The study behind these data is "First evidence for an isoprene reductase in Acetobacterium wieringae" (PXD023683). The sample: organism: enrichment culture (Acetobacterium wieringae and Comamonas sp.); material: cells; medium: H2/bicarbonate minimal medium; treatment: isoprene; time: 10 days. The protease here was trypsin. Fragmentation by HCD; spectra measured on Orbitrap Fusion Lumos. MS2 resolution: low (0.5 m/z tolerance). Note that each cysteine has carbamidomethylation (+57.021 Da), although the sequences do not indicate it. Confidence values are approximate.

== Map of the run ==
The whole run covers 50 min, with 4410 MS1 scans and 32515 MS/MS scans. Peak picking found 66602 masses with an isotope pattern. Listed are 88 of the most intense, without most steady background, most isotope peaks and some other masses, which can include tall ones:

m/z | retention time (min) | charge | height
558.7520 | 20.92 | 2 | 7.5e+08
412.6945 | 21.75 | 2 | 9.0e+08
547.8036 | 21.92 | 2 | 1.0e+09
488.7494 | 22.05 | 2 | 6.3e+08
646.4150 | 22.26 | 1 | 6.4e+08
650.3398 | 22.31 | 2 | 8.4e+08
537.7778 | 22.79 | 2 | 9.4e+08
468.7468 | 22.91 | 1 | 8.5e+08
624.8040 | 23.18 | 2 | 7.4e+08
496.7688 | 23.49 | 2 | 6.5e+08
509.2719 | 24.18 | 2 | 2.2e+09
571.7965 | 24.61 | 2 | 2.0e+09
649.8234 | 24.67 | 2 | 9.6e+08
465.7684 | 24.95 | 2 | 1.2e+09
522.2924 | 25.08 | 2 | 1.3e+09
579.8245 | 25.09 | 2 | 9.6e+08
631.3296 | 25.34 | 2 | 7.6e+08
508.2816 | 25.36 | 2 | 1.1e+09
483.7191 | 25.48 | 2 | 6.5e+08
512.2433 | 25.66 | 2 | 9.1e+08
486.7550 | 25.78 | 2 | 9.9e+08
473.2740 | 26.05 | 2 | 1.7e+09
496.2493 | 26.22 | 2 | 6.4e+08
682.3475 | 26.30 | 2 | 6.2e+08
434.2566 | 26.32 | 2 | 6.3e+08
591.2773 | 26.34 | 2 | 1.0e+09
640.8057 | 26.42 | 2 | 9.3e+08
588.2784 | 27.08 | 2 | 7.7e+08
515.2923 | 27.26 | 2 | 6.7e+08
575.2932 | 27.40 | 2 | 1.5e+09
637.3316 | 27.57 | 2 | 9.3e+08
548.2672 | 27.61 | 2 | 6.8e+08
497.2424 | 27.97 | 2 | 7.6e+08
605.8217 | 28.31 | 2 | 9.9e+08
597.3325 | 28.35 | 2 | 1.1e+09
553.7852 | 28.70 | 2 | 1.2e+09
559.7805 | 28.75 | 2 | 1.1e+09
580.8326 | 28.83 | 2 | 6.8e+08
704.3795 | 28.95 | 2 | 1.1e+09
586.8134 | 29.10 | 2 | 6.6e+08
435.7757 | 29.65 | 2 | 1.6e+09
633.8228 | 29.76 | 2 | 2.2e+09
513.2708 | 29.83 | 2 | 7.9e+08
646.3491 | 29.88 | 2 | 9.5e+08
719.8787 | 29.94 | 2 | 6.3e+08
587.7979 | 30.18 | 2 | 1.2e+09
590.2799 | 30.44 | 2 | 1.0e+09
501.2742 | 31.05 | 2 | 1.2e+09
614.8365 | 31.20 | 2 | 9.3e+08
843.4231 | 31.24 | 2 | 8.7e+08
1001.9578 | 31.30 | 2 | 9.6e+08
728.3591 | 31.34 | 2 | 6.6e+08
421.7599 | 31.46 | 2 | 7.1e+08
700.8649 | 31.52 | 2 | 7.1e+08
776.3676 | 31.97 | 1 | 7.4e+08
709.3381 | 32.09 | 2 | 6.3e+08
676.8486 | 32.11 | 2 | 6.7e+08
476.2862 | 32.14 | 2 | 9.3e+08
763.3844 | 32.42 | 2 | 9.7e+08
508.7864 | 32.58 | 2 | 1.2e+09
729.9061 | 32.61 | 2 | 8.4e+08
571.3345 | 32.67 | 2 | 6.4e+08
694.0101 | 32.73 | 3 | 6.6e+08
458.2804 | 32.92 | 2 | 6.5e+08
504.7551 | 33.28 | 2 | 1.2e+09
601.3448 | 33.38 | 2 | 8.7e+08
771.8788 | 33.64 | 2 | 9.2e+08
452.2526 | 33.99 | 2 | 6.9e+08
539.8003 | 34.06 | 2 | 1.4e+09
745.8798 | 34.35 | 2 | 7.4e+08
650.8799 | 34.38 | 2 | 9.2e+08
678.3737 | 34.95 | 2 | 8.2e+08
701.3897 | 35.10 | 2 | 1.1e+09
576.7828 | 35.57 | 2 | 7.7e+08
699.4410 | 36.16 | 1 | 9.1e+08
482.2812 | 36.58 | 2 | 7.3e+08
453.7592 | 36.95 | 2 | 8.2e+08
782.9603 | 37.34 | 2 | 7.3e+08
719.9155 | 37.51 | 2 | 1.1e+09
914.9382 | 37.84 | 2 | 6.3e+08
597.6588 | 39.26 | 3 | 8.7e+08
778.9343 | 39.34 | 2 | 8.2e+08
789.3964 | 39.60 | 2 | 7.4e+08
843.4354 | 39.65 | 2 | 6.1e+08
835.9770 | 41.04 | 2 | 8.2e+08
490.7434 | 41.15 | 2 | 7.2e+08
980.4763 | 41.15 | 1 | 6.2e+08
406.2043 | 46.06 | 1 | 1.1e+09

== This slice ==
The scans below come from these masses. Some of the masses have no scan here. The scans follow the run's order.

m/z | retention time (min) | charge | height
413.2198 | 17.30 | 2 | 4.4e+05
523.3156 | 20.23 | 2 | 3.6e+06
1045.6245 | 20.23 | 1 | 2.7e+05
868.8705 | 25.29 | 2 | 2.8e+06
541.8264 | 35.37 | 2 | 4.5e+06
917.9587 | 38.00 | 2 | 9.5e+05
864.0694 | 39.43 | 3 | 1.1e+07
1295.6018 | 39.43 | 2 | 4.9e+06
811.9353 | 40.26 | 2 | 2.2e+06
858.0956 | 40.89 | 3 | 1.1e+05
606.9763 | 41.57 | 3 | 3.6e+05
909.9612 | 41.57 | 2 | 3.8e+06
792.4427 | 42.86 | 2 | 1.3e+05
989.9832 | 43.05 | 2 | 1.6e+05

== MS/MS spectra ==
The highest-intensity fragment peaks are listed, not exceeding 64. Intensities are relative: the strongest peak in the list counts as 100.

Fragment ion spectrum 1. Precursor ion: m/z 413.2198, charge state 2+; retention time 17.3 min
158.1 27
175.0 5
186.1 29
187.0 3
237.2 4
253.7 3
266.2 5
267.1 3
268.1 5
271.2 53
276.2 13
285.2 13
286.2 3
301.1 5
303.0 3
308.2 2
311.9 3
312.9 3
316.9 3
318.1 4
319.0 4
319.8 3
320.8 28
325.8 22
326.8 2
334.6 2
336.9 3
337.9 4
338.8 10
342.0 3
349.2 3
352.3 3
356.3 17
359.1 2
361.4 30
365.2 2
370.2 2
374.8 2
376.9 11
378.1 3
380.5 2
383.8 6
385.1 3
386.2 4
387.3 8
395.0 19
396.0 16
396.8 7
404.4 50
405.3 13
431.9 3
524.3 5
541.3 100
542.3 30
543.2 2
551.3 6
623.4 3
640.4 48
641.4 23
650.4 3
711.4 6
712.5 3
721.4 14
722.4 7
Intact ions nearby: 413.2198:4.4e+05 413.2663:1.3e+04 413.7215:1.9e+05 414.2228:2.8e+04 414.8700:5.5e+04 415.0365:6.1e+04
Best hit: NAVHQTR
Assignment confidence: confident
Fragment assignments:
158.1 27 a2 or y1-NH3
175.0 5 n/a
186.1 29 b2
187.0 3 n/a
237.2 4 n/a
253.7 3 n/a
266.2 5 n/a
267.1 3 n/a
268.1 5 b3-NH3
271.2 53 y4^2+
276.2 13 y2
285.2 13 b3
286.2 3 n/a
301.1 5 n/a
303.0 3 n/a
308.2 2 n/a
311.9 3 n/a
312.9 3 n/a
316.9 3 n/a
318.1 4 n/a
319.0 4 n/a
319.8 3 n/a
320.8 28 y5^2+
325.8 22 n/a
326.8 2 n/a
334.6 2 n/a
336.9 3 n/a
337.9 4 n/a
338.8 10 n/a
342.0 3 n/a
349.2 3 n/a
352.3 3 n/a
356.3 17 y6^2+
359.1 2 n/a
361.4 30 n/a
365.2 2 n/a
370.2 2 n/a
374.8 2 n/a
376.9 11 n/a
378.1 3 n/a
380.5 2 n/a
383.8 6 n/a
385.1 3 n/a
386.2 4 n/a
387.3 8 y3-NH3
395.0 19 n/a
396.0 16 n/a
396.8 7 n/a
404.4 50 precursor-H2O^2+
405.3 13 n/a
431.9 3 n/a
524.3 5 y4-NH3
541.3 100 y4
542.3 30 y4 13C
543.2 2 n/a
551.3 6 n/a
623.4 3 n/a
640.4 48 y5
641.4 23 y5 13C
650.4 3 n/a
711.4 6 y6
712.5 3 y6 13C
721.4 14 n/a
722.4 7 n/a

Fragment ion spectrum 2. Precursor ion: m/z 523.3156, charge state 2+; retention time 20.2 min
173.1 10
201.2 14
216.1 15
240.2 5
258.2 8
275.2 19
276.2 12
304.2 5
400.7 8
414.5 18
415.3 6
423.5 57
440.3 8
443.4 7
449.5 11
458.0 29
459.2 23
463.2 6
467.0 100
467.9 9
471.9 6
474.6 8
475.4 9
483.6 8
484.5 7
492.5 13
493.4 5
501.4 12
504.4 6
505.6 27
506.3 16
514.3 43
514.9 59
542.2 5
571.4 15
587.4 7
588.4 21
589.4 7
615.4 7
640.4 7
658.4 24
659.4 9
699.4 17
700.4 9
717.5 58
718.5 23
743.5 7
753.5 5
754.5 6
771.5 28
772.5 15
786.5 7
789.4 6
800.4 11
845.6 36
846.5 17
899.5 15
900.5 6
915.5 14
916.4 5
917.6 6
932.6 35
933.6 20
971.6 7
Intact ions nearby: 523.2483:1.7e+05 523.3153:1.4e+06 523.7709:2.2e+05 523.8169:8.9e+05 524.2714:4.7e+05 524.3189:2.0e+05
Best hit: LSKEEAIKK
Assignment confidence: confident
Fragment assignments:
173.1 10 a2
201.2 14 b2
216.1 15 n/a
240.2 5 n/a
258.2 8 y2-NH3
275.2 19 y2
276.2 12 n/a
304.2 5 n/a
400.7 8 n/a
414.5 18 n/a
415.3 6 n/a
423.5 57 y7^2+
440.3 8 b4-H2O
443.4 7 n/a
449.5 11 n/a
458.0 29 n/a
459.2 23 n/a
463.2 6 n/a
467.0 100 y8^2+
467.9 9 n/a
471.9 6 n/a
474.6 8 n/a
475.4 9 n/a
483.6 8 n/a
484.5 7 n/a
492.5 13 n/a
493.4 5 n/a
501.4 12 n/a
504.4 6 n/a
505.6 27 n/a
506.3 16 n/a
514.3 43 precursor-H2O^2+
514.9 59 n/a
542.2 5 n/a
571.4 15 y5-NH3
587.4 7 b5
588.4 21 y5
589.4 7 y5 13C
615.4 7 n/a
640.4 7 b6-H2O
658.4 24 b6
659.4 9 b6 13C
699.4 17 y6-H2O
700.4 9 n/a
717.5 58 y6
718.5 23 y6 13C
743.5 7 a7
753.5 5 b7-H2O
754.5 6 b7-NH3
771.5 28 b7
772.5 15 b7 13C
786.5 7 n/a
789.4 6 n/a
800.4 11 n/a
845.6 36 y7
846.5 17 y7 13C
899.5 15 b8
900.5 6 b8 13C
915.5 14 y8-NH3
916.4 5 y8-NH3 13C
917.6 6 n/a
932.6 35 y8
933.6 20 y8 13C
971.6 7 n/a

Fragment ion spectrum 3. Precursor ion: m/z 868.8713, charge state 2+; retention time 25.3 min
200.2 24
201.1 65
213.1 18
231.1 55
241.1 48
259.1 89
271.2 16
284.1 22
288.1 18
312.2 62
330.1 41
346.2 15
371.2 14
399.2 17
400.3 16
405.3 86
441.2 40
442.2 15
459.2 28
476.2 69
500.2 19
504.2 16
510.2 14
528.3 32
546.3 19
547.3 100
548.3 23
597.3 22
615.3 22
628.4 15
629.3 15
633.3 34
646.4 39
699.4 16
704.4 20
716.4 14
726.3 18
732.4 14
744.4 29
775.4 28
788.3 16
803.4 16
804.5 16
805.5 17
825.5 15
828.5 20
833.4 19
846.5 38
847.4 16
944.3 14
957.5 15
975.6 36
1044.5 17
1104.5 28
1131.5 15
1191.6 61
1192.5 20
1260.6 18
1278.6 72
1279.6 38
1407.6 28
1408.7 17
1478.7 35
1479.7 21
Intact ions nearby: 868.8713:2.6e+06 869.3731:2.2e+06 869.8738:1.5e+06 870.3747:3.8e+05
Best hit: EEAESSEEAEVAAKEE
Assignment confidence: confident
Fragment assignments:
200.2 24 n/a
201.1 65 n/a
213.1 18 n/a
231.1 55 a2
241.1 48 b2-H2O
259.1 89 b2
271.2 16 n/a
284.1 22 n/a
288.1 18 n/a
312.2 62 b3-H2O
330.1 41 b3
346.2 15 n/a
371.2 14 n/a
399.2 17 n/a
400.3 16 n/a
405.3 86 y3
441.2 40 b4-H2O
442.2 15 b4-H2O 13C
459.2 28 b4
476.2 69 y4
500.2 19 n/a
504.2 16 n/a
510.2 14 n/a
528.3 32 b5-H2O
546.3 19 b5
547.3 100 y5
548.3 23 y5 13C
597.3 22 n/a
615.3 22 b6-H2O
628.4 15 y6-H2O
629.3 15 n/a
633.3 34 b6
646.4 39 y6
699.4 16 n/a
704.4 20 y13^2+
716.4 14 n/a
726.3 18 n/a
732.4 14 n/a
744.4 29 b7-H2O
775.4 28 y7
788.3 16 n/a
803.4 16 n/a
804.5 16 y15^2+
805.5 17 n/a
825.5 15 n/a
828.5 20 n/a
833.4 19 n/a
846.5 38 y8
847.4 16 y8 13C
944.3 14 b9-H2O
957.5 15 y9-H2O
975.6 36 y9
1044.5 17 n/a
1104.5 28 y10
1131.5 15 n/a
1191.6 61 y11
1192.5 20 y11 13C
1260.6 18 y12-H2O
1278.6 72 y12
1279.6 38 y12 13C
1407.6 28 y13
1408.7 17 y13 13C
1478.7 35 y14
1479.7 21 y14 13C

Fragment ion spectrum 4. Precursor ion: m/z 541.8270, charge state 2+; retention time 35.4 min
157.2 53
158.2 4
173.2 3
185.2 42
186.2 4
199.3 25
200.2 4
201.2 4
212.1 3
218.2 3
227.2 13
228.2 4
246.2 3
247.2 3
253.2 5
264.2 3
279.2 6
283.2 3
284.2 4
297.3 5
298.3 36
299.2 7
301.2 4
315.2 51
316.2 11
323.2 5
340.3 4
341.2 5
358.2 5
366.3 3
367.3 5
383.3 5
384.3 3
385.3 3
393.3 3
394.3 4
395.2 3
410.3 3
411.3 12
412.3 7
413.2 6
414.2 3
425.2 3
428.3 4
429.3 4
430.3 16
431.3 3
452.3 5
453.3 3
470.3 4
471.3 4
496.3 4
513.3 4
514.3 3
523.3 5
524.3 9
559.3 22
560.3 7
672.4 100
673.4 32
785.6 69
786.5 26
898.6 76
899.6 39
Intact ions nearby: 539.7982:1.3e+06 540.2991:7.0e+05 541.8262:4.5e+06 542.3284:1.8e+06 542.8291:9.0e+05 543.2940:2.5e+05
Best hit: AILILEDPAK
Assignment confidence: confident
Fragment assignments:
157.2 53 a2
158.2 4 n/a
173.2 3 n/a
185.2 42 b2
186.2 4 n/a
199.3 25 n/a
200.2 4 n/a
201.2 4 n/a
212.1 3 n/a
218.2 3 y2
227.2 13 n/a
228.2 4 n/a
246.2 3 n/a
247.2 3 n/a
253.2 5 n/a
264.2 3 n/a
279.2 6 n/a
283.2 3 n/a
284.2 4 n/a
297.3 5 y3-H2O
298.3 36 b3
299.2 7 n/a
301.2 4 n/a
315.2 51 y3
316.2 11 n/a
323.2 5 n/a
340.3 4 n/a
341.2 5 n/a
358.2 5 n/a
366.3 3 n/a
367.3 5 n/a
383.3 5 a4
384.3 3 n/a
385.3 3 n/a
393.3 3 n/a
394.3 4 n/a
395.2 3 n/a
410.3 3 n/a
411.3 12 b4
412.3 7 n/a
413.2 6 n/a
414.2 3 n/a
425.2 3 n/a
428.3 4 n/a
429.3 4 n/a
430.3 16 y4
431.3 3 y4 13C
452.3 5 n/a
453.3 3 n/a
470.3 4 n/a
471.3 4 n/a
496.3 4 n/a
513.3 4 n/a
514.3 3 n/a
523.3 5 n/a
524.3 9 b5
559.3 22 y5
560.3 7 y5 13C
672.4 100 y6
673.4 32 y6 13C
785.6 69 y7
786.5 26 y7 13C
898.6 76 y8
899.6 39 y8 13C

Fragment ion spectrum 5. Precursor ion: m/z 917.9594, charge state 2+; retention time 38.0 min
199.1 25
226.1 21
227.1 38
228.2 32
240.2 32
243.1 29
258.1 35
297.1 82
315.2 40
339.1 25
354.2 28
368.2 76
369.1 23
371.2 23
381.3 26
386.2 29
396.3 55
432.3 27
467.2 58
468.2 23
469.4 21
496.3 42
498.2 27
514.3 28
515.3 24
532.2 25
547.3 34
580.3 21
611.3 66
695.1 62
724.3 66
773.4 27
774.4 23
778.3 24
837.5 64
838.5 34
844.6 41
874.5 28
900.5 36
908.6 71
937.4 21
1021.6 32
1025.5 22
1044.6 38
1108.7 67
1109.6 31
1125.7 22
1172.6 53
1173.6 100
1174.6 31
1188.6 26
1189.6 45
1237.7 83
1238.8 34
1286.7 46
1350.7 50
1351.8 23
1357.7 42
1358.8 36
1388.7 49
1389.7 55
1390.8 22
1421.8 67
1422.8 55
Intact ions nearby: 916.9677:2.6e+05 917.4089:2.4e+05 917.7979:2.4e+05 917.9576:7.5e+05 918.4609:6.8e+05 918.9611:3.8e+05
Best hit: EQGVALESLAIIDDM(ox)SK
Assignment confidence: confident
Fragment assignments:
199.1 25 n/a
226.1 21 n/a
227.1 38 n/a
228.2 32 n/a
240.2 32 b2-H2O
243.1 29 n/a
258.1 35 b2
297.1 82 b3-H2O
315.2 40 b3
339.1 25 n/a
354.2 28 n/a
368.2 76 n/a
369.1 23 n/a
371.2 23 n/a
381.3 26 y3
386.2 29 a4
396.3 55 b4-H2O
432.3 27 n/a
467.2 58 b5-H2O
468.2 23 n/a
469.4 21 n/a
496.3 42 y4
498.2 27 n/a
514.3 28 n/a
515.3 24 n/a
532.2 25 n/a
547.3 34 n/a
580.3 21 b6-H2O
611.3 66 y5
695.1 62 n/a
724.3 66 y6
773.4 27 n/a
774.4 23 n/a
778.3 24 n/a
837.5 64 y7
838.5 34 y7 13C
844.6 41 n/a
874.5 28 n/a
900.5 36 n/a
908.6 71 y8
937.4 21 n/a
1021.6 32 y9
1025.5 22 n/a
1044.6 38 n/a
1108.7 67 y10
1109.6 31 y10 13C
1125.7 22 n/a
1172.6 53 n/a
1173.6 100 n/a
1174.6 31 n/a
1188.6 26 n/a
1189.6 45 n/a
1237.7 83 y11
1238.8 34 y11 13C
1286.7 46 n/a
1350.7 50 y12
1351.8 23 y12 13C
1357.7 42 n/a
1358.8 36 n/a
1388.7 49 n/a
1389.7 55 n/a
1390.8 22 n/a
1421.8 67 y13
1422.8 55 y13 13C

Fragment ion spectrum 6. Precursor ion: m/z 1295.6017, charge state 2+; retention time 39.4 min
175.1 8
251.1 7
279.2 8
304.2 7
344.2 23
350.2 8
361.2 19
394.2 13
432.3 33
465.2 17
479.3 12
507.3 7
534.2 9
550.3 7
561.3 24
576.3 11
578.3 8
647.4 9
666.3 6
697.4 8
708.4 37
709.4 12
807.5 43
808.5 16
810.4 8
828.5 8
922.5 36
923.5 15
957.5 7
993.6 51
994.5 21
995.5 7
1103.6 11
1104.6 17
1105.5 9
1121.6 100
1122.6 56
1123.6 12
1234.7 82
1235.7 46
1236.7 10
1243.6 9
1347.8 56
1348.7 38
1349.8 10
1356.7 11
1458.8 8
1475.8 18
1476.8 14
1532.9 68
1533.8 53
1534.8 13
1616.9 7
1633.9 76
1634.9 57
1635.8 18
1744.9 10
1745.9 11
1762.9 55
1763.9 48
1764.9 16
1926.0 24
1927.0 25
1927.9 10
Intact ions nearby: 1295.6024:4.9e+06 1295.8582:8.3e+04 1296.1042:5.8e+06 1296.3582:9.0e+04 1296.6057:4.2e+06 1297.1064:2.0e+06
Best hit: LDDYASYETGQLIQADVFEAGER
Assignment confidence: confident
Fragment assignments:
175.1 8 y1
251.1 7 n/a
279.2 8 n/a
304.2 7 y2
344.2 23 b3
350.2 8 n/a
361.2 19 y3
394.2 13 n/a
432.3 33 y4
465.2 17 n/a
479.3 12 a4
507.3 7 b4
534.2 9 n/a
550.3 7 a5
561.3 24 y5
576.3 11 n/a
578.3 8 b5
647.4 9 b6-H2O
666.3 6 n/a
697.4 8 n/a
708.4 37 y6
709.4 12 y6 13C
807.5 43 y7
808.5 16 y7 13C
810.4 8 b7-H2O
828.5 8 b7
922.5 36 y8
923.5 15 y8 13C
957.5 7 b8
993.6 51 y9
994.5 21 y9 13C
995.5 7 n/a
1103.6 11 y10-H2O
1104.6 17 y10-NH3
1105.5 9 y10-NH3 13C
1121.6 100 y10
1122.6 56 y10 13C
1123.6 12 n/a
1234.7 82 y11
1235.7 46 y11 13C
1236.7 10 n/a
1243.6 9 b11
1347.8 56 y12
1348.7 38 y12 13C
1349.8 10 n/a
1356.7 11 b12
1458.8 8 y13-NH3
1475.8 18 y13
1476.8 14 y13 13C
1532.9 68 y14
1533.8 53 y14 13C
1534.8 13 n/a
1616.9 7 y15-NH3
1633.9 76 y15
1634.9 57 y15 13C
1635.8 18 n/a
1744.9 10 y16-H2O
1745.9 11 n/a
1762.9 55 y16
1763.9 48 y16 13C
1764.9 16 n/a
1926.0 24 y17
1927.0 25 y17 13C
1927.9 10 n/a

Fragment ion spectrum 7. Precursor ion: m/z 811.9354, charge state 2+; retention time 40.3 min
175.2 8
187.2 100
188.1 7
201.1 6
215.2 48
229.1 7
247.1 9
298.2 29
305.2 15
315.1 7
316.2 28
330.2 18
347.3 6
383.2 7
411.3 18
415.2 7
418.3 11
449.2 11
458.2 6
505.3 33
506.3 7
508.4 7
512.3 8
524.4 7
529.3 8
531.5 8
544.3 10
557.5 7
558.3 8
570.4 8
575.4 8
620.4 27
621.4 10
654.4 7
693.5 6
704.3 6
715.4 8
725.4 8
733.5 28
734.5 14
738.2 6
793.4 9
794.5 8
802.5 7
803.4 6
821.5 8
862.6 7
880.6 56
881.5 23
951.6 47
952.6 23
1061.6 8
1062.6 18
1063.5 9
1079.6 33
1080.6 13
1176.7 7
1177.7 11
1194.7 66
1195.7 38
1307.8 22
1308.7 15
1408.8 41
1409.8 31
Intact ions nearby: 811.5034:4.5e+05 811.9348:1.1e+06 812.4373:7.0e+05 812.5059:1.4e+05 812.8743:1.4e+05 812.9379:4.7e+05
Best hit: TITLDQAFIDSLGTK
Assignment confidence: confident
Fragment assignments:
175.2 8 n/a
187.2 100 a2
188.1 7 n/a
201.1 6 n/a
215.2 48 b2
229.1 7 n/a
247.1 9 n/a
298.2 29 b3-H2O
305.2 15 y3
315.1 7 n/a
316.2 28 b3
330.2 18 n/a
347.3 6 n/a
383.2 7 n/a
411.3 18 b4-H2O
415.2 7 n/a
418.3 11 y4
449.2 11 n/a
458.2 6 n/a
505.3 33 y5
506.3 7 y5 13C
508.4 7 n/a
512.3 8 n/a
524.4 7 n/a
529.3 8 n/a
531.5 8 y10-H2O^2+
544.3 10 b5
557.5 7 n/a
558.3 8 n/a
570.4 8 n/a
575.4 8 n/a
620.4 27 y6
621.4 10 y6 13C
654.4 7 n/a
693.5 6 n/a
704.3 6 n/a
715.4 8 y7-H2O or a7
725.4 8 b7-H2O
733.5 28 y7
734.5 14 y7 13C
738.2 6 n/a
793.4 9 n/a
794.5 8 n/a
802.5 7 n/a
803.4 6 n/a
821.5 8 n/a
862.6 7 n/a
880.6 56 y8
881.5 23 y8 13C
951.6 47 y9
952.6 23 y9 13C
1061.6 8 y10-H2O
1062.6 18 y10-NH3
1063.5 9 y10-NH3 13C
1079.6 33 y10
1080.6 13 y10 13C
1176.7 7 y11-H2O
1177.7 11 a11 or y11-NH3
1194.7 66 y11
1195.7 38 y11 13C
1307.8 22 y12
1308.7 15 y12 13C
1408.8 41 y13
1409.8 31 y13 13C

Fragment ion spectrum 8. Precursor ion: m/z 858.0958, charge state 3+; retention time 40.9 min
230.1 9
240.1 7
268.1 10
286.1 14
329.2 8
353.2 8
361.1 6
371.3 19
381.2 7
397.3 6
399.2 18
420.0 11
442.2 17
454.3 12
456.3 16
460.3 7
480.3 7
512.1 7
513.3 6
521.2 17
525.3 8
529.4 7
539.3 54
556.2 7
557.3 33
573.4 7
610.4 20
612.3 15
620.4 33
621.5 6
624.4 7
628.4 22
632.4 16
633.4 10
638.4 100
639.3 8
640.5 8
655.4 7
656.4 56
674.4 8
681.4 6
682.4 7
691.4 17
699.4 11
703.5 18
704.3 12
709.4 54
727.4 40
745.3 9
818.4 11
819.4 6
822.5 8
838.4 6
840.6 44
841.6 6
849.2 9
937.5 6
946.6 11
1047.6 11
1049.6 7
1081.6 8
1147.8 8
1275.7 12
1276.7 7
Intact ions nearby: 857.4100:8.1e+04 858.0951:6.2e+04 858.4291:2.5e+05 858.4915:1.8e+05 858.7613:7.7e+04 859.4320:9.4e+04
Best hit: DNMPVLSPTATAVEVTQDAPNVFR
Assignment confidence: probable
Fragment assignments:
230.1 9 b2
240.1 7 n/a
268.1 10 n/a
286.1 14 n/a
329.2 8 n/a
353.2 8 n/a
361.1 6 b3
371.3 19 n/a
381.2 7 n/a
397.3 6 n/a
399.2 18 n/a
420.0 11 n/a
442.2 17 n/a
454.3 12 n/a
456.3 16 n/a
460.3 7 n/a
480.3 7 n/a
512.1 7 n/a
513.3 6 n/a
521.2 17 n/a
525.3 8 n/a
529.4 7 a5
539.3 54 b5-H2O
556.2 7 n/a
557.3 33 b5
573.4 7 n/a
610.4 20 n/a
612.3 15 n/a
620.4 33 n/a
621.5 6 n/a
624.4 7 n/a
628.4 22 n/a
632.4 16 y5
633.4 10 n/a
638.4 100 y11^2+
639.3 8 n/a
640.5 8 b13-H2O^2+
655.4 7 n/a
656.4 56 n/a
674.4 8 n/a
681.4 6 n/a
682.4 7 n/a
691.4 17 n/a
699.4 11 n/a
703.5 18 y6
704.3 12 n/a
709.4 54 n/a
727.4 40 n/a
745.3 9 n/a
818.4 11 y7
819.4 6 y7 13C
822.5 8 n/a
838.4 6 n/a
840.6 44 n/a
841.6 6 n/a
849.2 9 n/a
937.5 6 b9-H2O
946.6 11 y8
1047.6 11 y9
1049.6 7 n/a
1081.6 8 n/a
1147.8 8 n/a
1275.7 12 y11
1276.7 7 y11 13C

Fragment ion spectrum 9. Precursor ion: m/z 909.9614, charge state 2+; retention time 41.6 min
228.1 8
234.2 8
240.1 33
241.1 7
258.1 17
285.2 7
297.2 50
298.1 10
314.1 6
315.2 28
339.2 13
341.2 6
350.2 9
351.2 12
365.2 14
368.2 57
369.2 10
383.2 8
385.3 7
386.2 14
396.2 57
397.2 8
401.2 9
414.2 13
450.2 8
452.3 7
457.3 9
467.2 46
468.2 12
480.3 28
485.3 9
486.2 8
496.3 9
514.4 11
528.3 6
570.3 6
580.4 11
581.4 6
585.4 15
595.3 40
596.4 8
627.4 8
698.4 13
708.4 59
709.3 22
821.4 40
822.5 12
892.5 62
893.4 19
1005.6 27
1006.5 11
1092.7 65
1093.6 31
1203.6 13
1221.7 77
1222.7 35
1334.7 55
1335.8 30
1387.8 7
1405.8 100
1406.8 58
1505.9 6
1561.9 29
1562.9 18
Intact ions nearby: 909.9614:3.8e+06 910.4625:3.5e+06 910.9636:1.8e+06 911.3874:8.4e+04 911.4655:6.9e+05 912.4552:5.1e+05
Relative to scan 5, this peptide measures about 16.00 Da lighter. The peaks in common include that scan's b2 and b3. Moved by the same mass: that scan's y3 to 365.2, y4 to 480.3, y5 to 595.3, y6 to 708.4, y7 to 821.4.
Best hit: EQGVALESLAIIDDMSK
Assignment confidence: confident
Fragment assignments:
228.1 8 n/a
234.2 8 y2
240.1 33 b2-H2O
241.1 7 n/a
258.1 17 b2
285.2 7 n/a
297.2 50 b3-H2O
298.1 10 n/a
314.1 6 n/a
315.2 28 b3
339.2 13 n/a
341.2 6 n/a
350.2 9 n/a
351.2 12 n/a
365.2 14 y3
368.2 57 n/a
369.2 10 n/a
383.2 8 n/a
385.3 7 n/a
386.2 14 a4
396.2 57 b4-H2O
397.2 8 n/a
401.2 9 n/a
414.2 13 b4
450.2 8 n/a
452.3 7 n/a
457.3 9 a5
467.2 46 b5-H2O
468.2 12 n/a
480.3 28 y4
485.3 9 b5
486.2 8 n/a
496.3 9 n/a
514.4 11 n/a
528.3 6 n/a
570.3 6 a6
580.4 11 b6-H2O
581.4 6 n/a
585.4 15 n/a
595.3 40 y5
596.4 8 y5 13C
627.4 8 n/a
698.4 13 n/a
708.4 59 y6
709.3 22 n/a
821.4 40 y7
822.5 12 y7 13C
892.5 62 y8
893.4 19 y8 13C
1005.6 27 y9
1006.5 11 y9 13C
1092.7 65 y10
1093.6 31 y10 13C
1203.6 13 y11-H2O
1221.7 77 y11
1222.7 35 y11 13C
1334.7 55 y12
1335.8 30 y12 13C
1387.8 7 y13-H2O
1405.8 100 y13
1406.8 58 y13 13C
1505.9 6 n/a
1561.9 29 y15
1562.9 18 y15 13C

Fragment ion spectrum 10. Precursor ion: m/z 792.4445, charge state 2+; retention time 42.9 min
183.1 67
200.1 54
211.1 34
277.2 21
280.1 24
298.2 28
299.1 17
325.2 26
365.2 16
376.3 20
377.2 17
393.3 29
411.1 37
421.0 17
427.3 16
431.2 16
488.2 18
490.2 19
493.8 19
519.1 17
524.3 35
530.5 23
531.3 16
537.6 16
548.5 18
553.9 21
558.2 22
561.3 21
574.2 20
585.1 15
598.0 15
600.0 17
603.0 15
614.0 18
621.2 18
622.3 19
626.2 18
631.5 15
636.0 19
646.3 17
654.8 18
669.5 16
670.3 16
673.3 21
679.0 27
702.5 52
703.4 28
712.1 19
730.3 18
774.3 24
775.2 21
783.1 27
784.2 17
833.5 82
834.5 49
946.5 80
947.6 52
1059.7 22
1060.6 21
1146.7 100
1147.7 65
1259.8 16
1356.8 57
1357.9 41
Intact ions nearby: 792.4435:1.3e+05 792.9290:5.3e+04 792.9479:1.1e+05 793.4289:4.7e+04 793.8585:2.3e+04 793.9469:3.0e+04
Best hit: NLPISIIMGDVNGLK
Assignment confidence: probable
Could also be: NLPLSLIMGDVNGLK [unlikely]
The sequence fits with Ile and with Leu.
Fragment assignments (top candidate):
183.1 67 n/a
200.1 54 a2
211.1 34 b2-NH3
277.2 21 n/a
280.1 24 n/a
298.2 28 n/a
299.1 17 n/a
325.2 26 b3
365.2 16 n/a
376.3 20 n/a
377.2 17 n/a
393.3 29 n/a
411.1 37 n/a
421.0 17 n/a
427.3 16 n/a
431.2 16 y4
488.2 18 n/a
490.2 19 n/a
493.8 19 n/a
519.1 17 n/a
524.3 35 n/a
530.5 23 y5 or y10^2+
531.3 16 n/a
537.6 16 n/a
548.5 18 n/a
553.9 21 n/a
558.2 22 n/a
561.3 21 n/a
574.2 20 n/a
585.1 15 n/a
598.0 15 n/a
600.0 17 n/a
603.0 15 n/a
614.0 18 n/a
621.2 18 n/a
622.3 19 n/a
626.2 18 n/a
631.5 15 n/a
636.0 19 n/a
646.3 17 n/a
654.8 18 n/a
669.5 16 n/a
670.3 16 n/a
673.3 21 n/a
679.0 27 y13^2+
702.5 52 y7
703.4 28 y7 13C
712.1 19 n/a
730.3 18 n/a
774.3 24 n/a
775.2 21 n/a
783.1 27 n/a
784.2 17 n/a
833.5 82 y8
834.5 49 y8 13C
946.5 80 y9
947.6 52 y9 13C
1059.7 22 y10
1060.6 21 n/a
1146.7 100 y11
1147.7 65 y11 13C
1259.8 16 y12
1356.8 57 y13
1357.9 41 y13 13C

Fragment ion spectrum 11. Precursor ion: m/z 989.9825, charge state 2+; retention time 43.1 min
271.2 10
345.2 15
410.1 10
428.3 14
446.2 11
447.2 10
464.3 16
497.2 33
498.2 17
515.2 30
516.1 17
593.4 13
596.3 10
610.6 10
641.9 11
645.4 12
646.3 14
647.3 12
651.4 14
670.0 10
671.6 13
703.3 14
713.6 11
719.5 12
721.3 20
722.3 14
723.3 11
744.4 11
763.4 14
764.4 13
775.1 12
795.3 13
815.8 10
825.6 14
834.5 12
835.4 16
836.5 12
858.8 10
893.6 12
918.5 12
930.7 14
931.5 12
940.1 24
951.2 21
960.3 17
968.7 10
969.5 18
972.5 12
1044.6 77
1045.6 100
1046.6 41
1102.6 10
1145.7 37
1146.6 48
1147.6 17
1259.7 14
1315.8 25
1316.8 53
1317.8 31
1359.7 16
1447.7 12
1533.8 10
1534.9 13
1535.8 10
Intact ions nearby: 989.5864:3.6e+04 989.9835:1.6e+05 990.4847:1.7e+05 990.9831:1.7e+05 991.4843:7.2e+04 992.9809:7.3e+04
Best hit: (carb)-SVDTSMGLTPLAGLEMGTR
Assignment confidence: probable
Fragment assignments:
271.2 10 n/a
345.2 15 b3
410.1 10 n/a
428.3 14 b4-H2O
446.2 11 b4
447.2 10 n/a
464.3 16 y4
497.2 33 n/a
498.2 17 n/a
515.2 30 b5-H2O
516.1 17 n/a
593.4 13 y5
596.3 10 n/a
610.6 10 n/a
641.9 11 n/a
645.4 12 n/a
646.3 14 b6-H2O
647.3 12 n/a
651.4 14 n/a
670.0 10 n/a
671.6 13 n/a
703.3 14 b7-H2O
713.6 11 n/a
719.5 12 n/a
721.3 20 b7
722.3 14 n/a
723.3 11 n/a
744.4 11 n/a
763.4 14 y7
764.4 13 n/a
775.1 12 n/a
795.3 13 n/a
815.8 10 n/a
825.6 14 n/a
834.5 12 y8 or b8
835.4 16 n/a
836.5 12 n/a
858.8 10 n/a
893.6 12 n/a
918.5 12 n/a
930.7 14 n/a
931.5 12 n/a
940.1 24 n/a
951.2 21 n/a
960.3 17 n/a
968.7 10 n/a
969.5 18 n/a
972.5 12 n/a
1044.6 77 y10
1045.6 100 n/a
1046.6 41 n/a
1102.6 10 n/a
1145.7 37 y11
1146.6 48 n/a
1147.6 17 n/a
1259.7 14 n/a
1315.8 25 y13
1316.8 53 n/a
1317.8 31 n/a
1359.7 16 n/a
1447.7 12 n/a
1533.8 10 y15
1534.9 13 n/a
1535.8 10 n/a

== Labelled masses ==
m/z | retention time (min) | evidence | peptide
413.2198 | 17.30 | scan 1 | NAVHQTR
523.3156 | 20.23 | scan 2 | LSKEEAIKK
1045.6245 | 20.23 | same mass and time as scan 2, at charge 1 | LSKEEAIKK
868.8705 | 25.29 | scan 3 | EEAESSEEAEVAAKEE
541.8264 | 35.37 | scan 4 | AILILEDPAK
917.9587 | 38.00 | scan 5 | EQGVALESLAIIDDM(ox)SK
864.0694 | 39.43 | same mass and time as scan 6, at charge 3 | LDDYASYETGQLIQADVFEAGER
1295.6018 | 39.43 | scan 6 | LDDYASYETGQLIQADVFEAGER
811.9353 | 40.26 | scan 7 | TITLDQAFIDSLGTK
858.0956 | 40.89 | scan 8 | DNMPVLSPTATAVEVTQDAPNVFR
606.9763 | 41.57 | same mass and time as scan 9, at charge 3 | EQGVALESLAIIDDMSK
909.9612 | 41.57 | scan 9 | EQGVALESLAIIDDMSK
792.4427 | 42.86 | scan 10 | NLPISIIMGDVNGLK
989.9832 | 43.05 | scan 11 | (carb)-SVDTSMGLTPLAGLEMGTR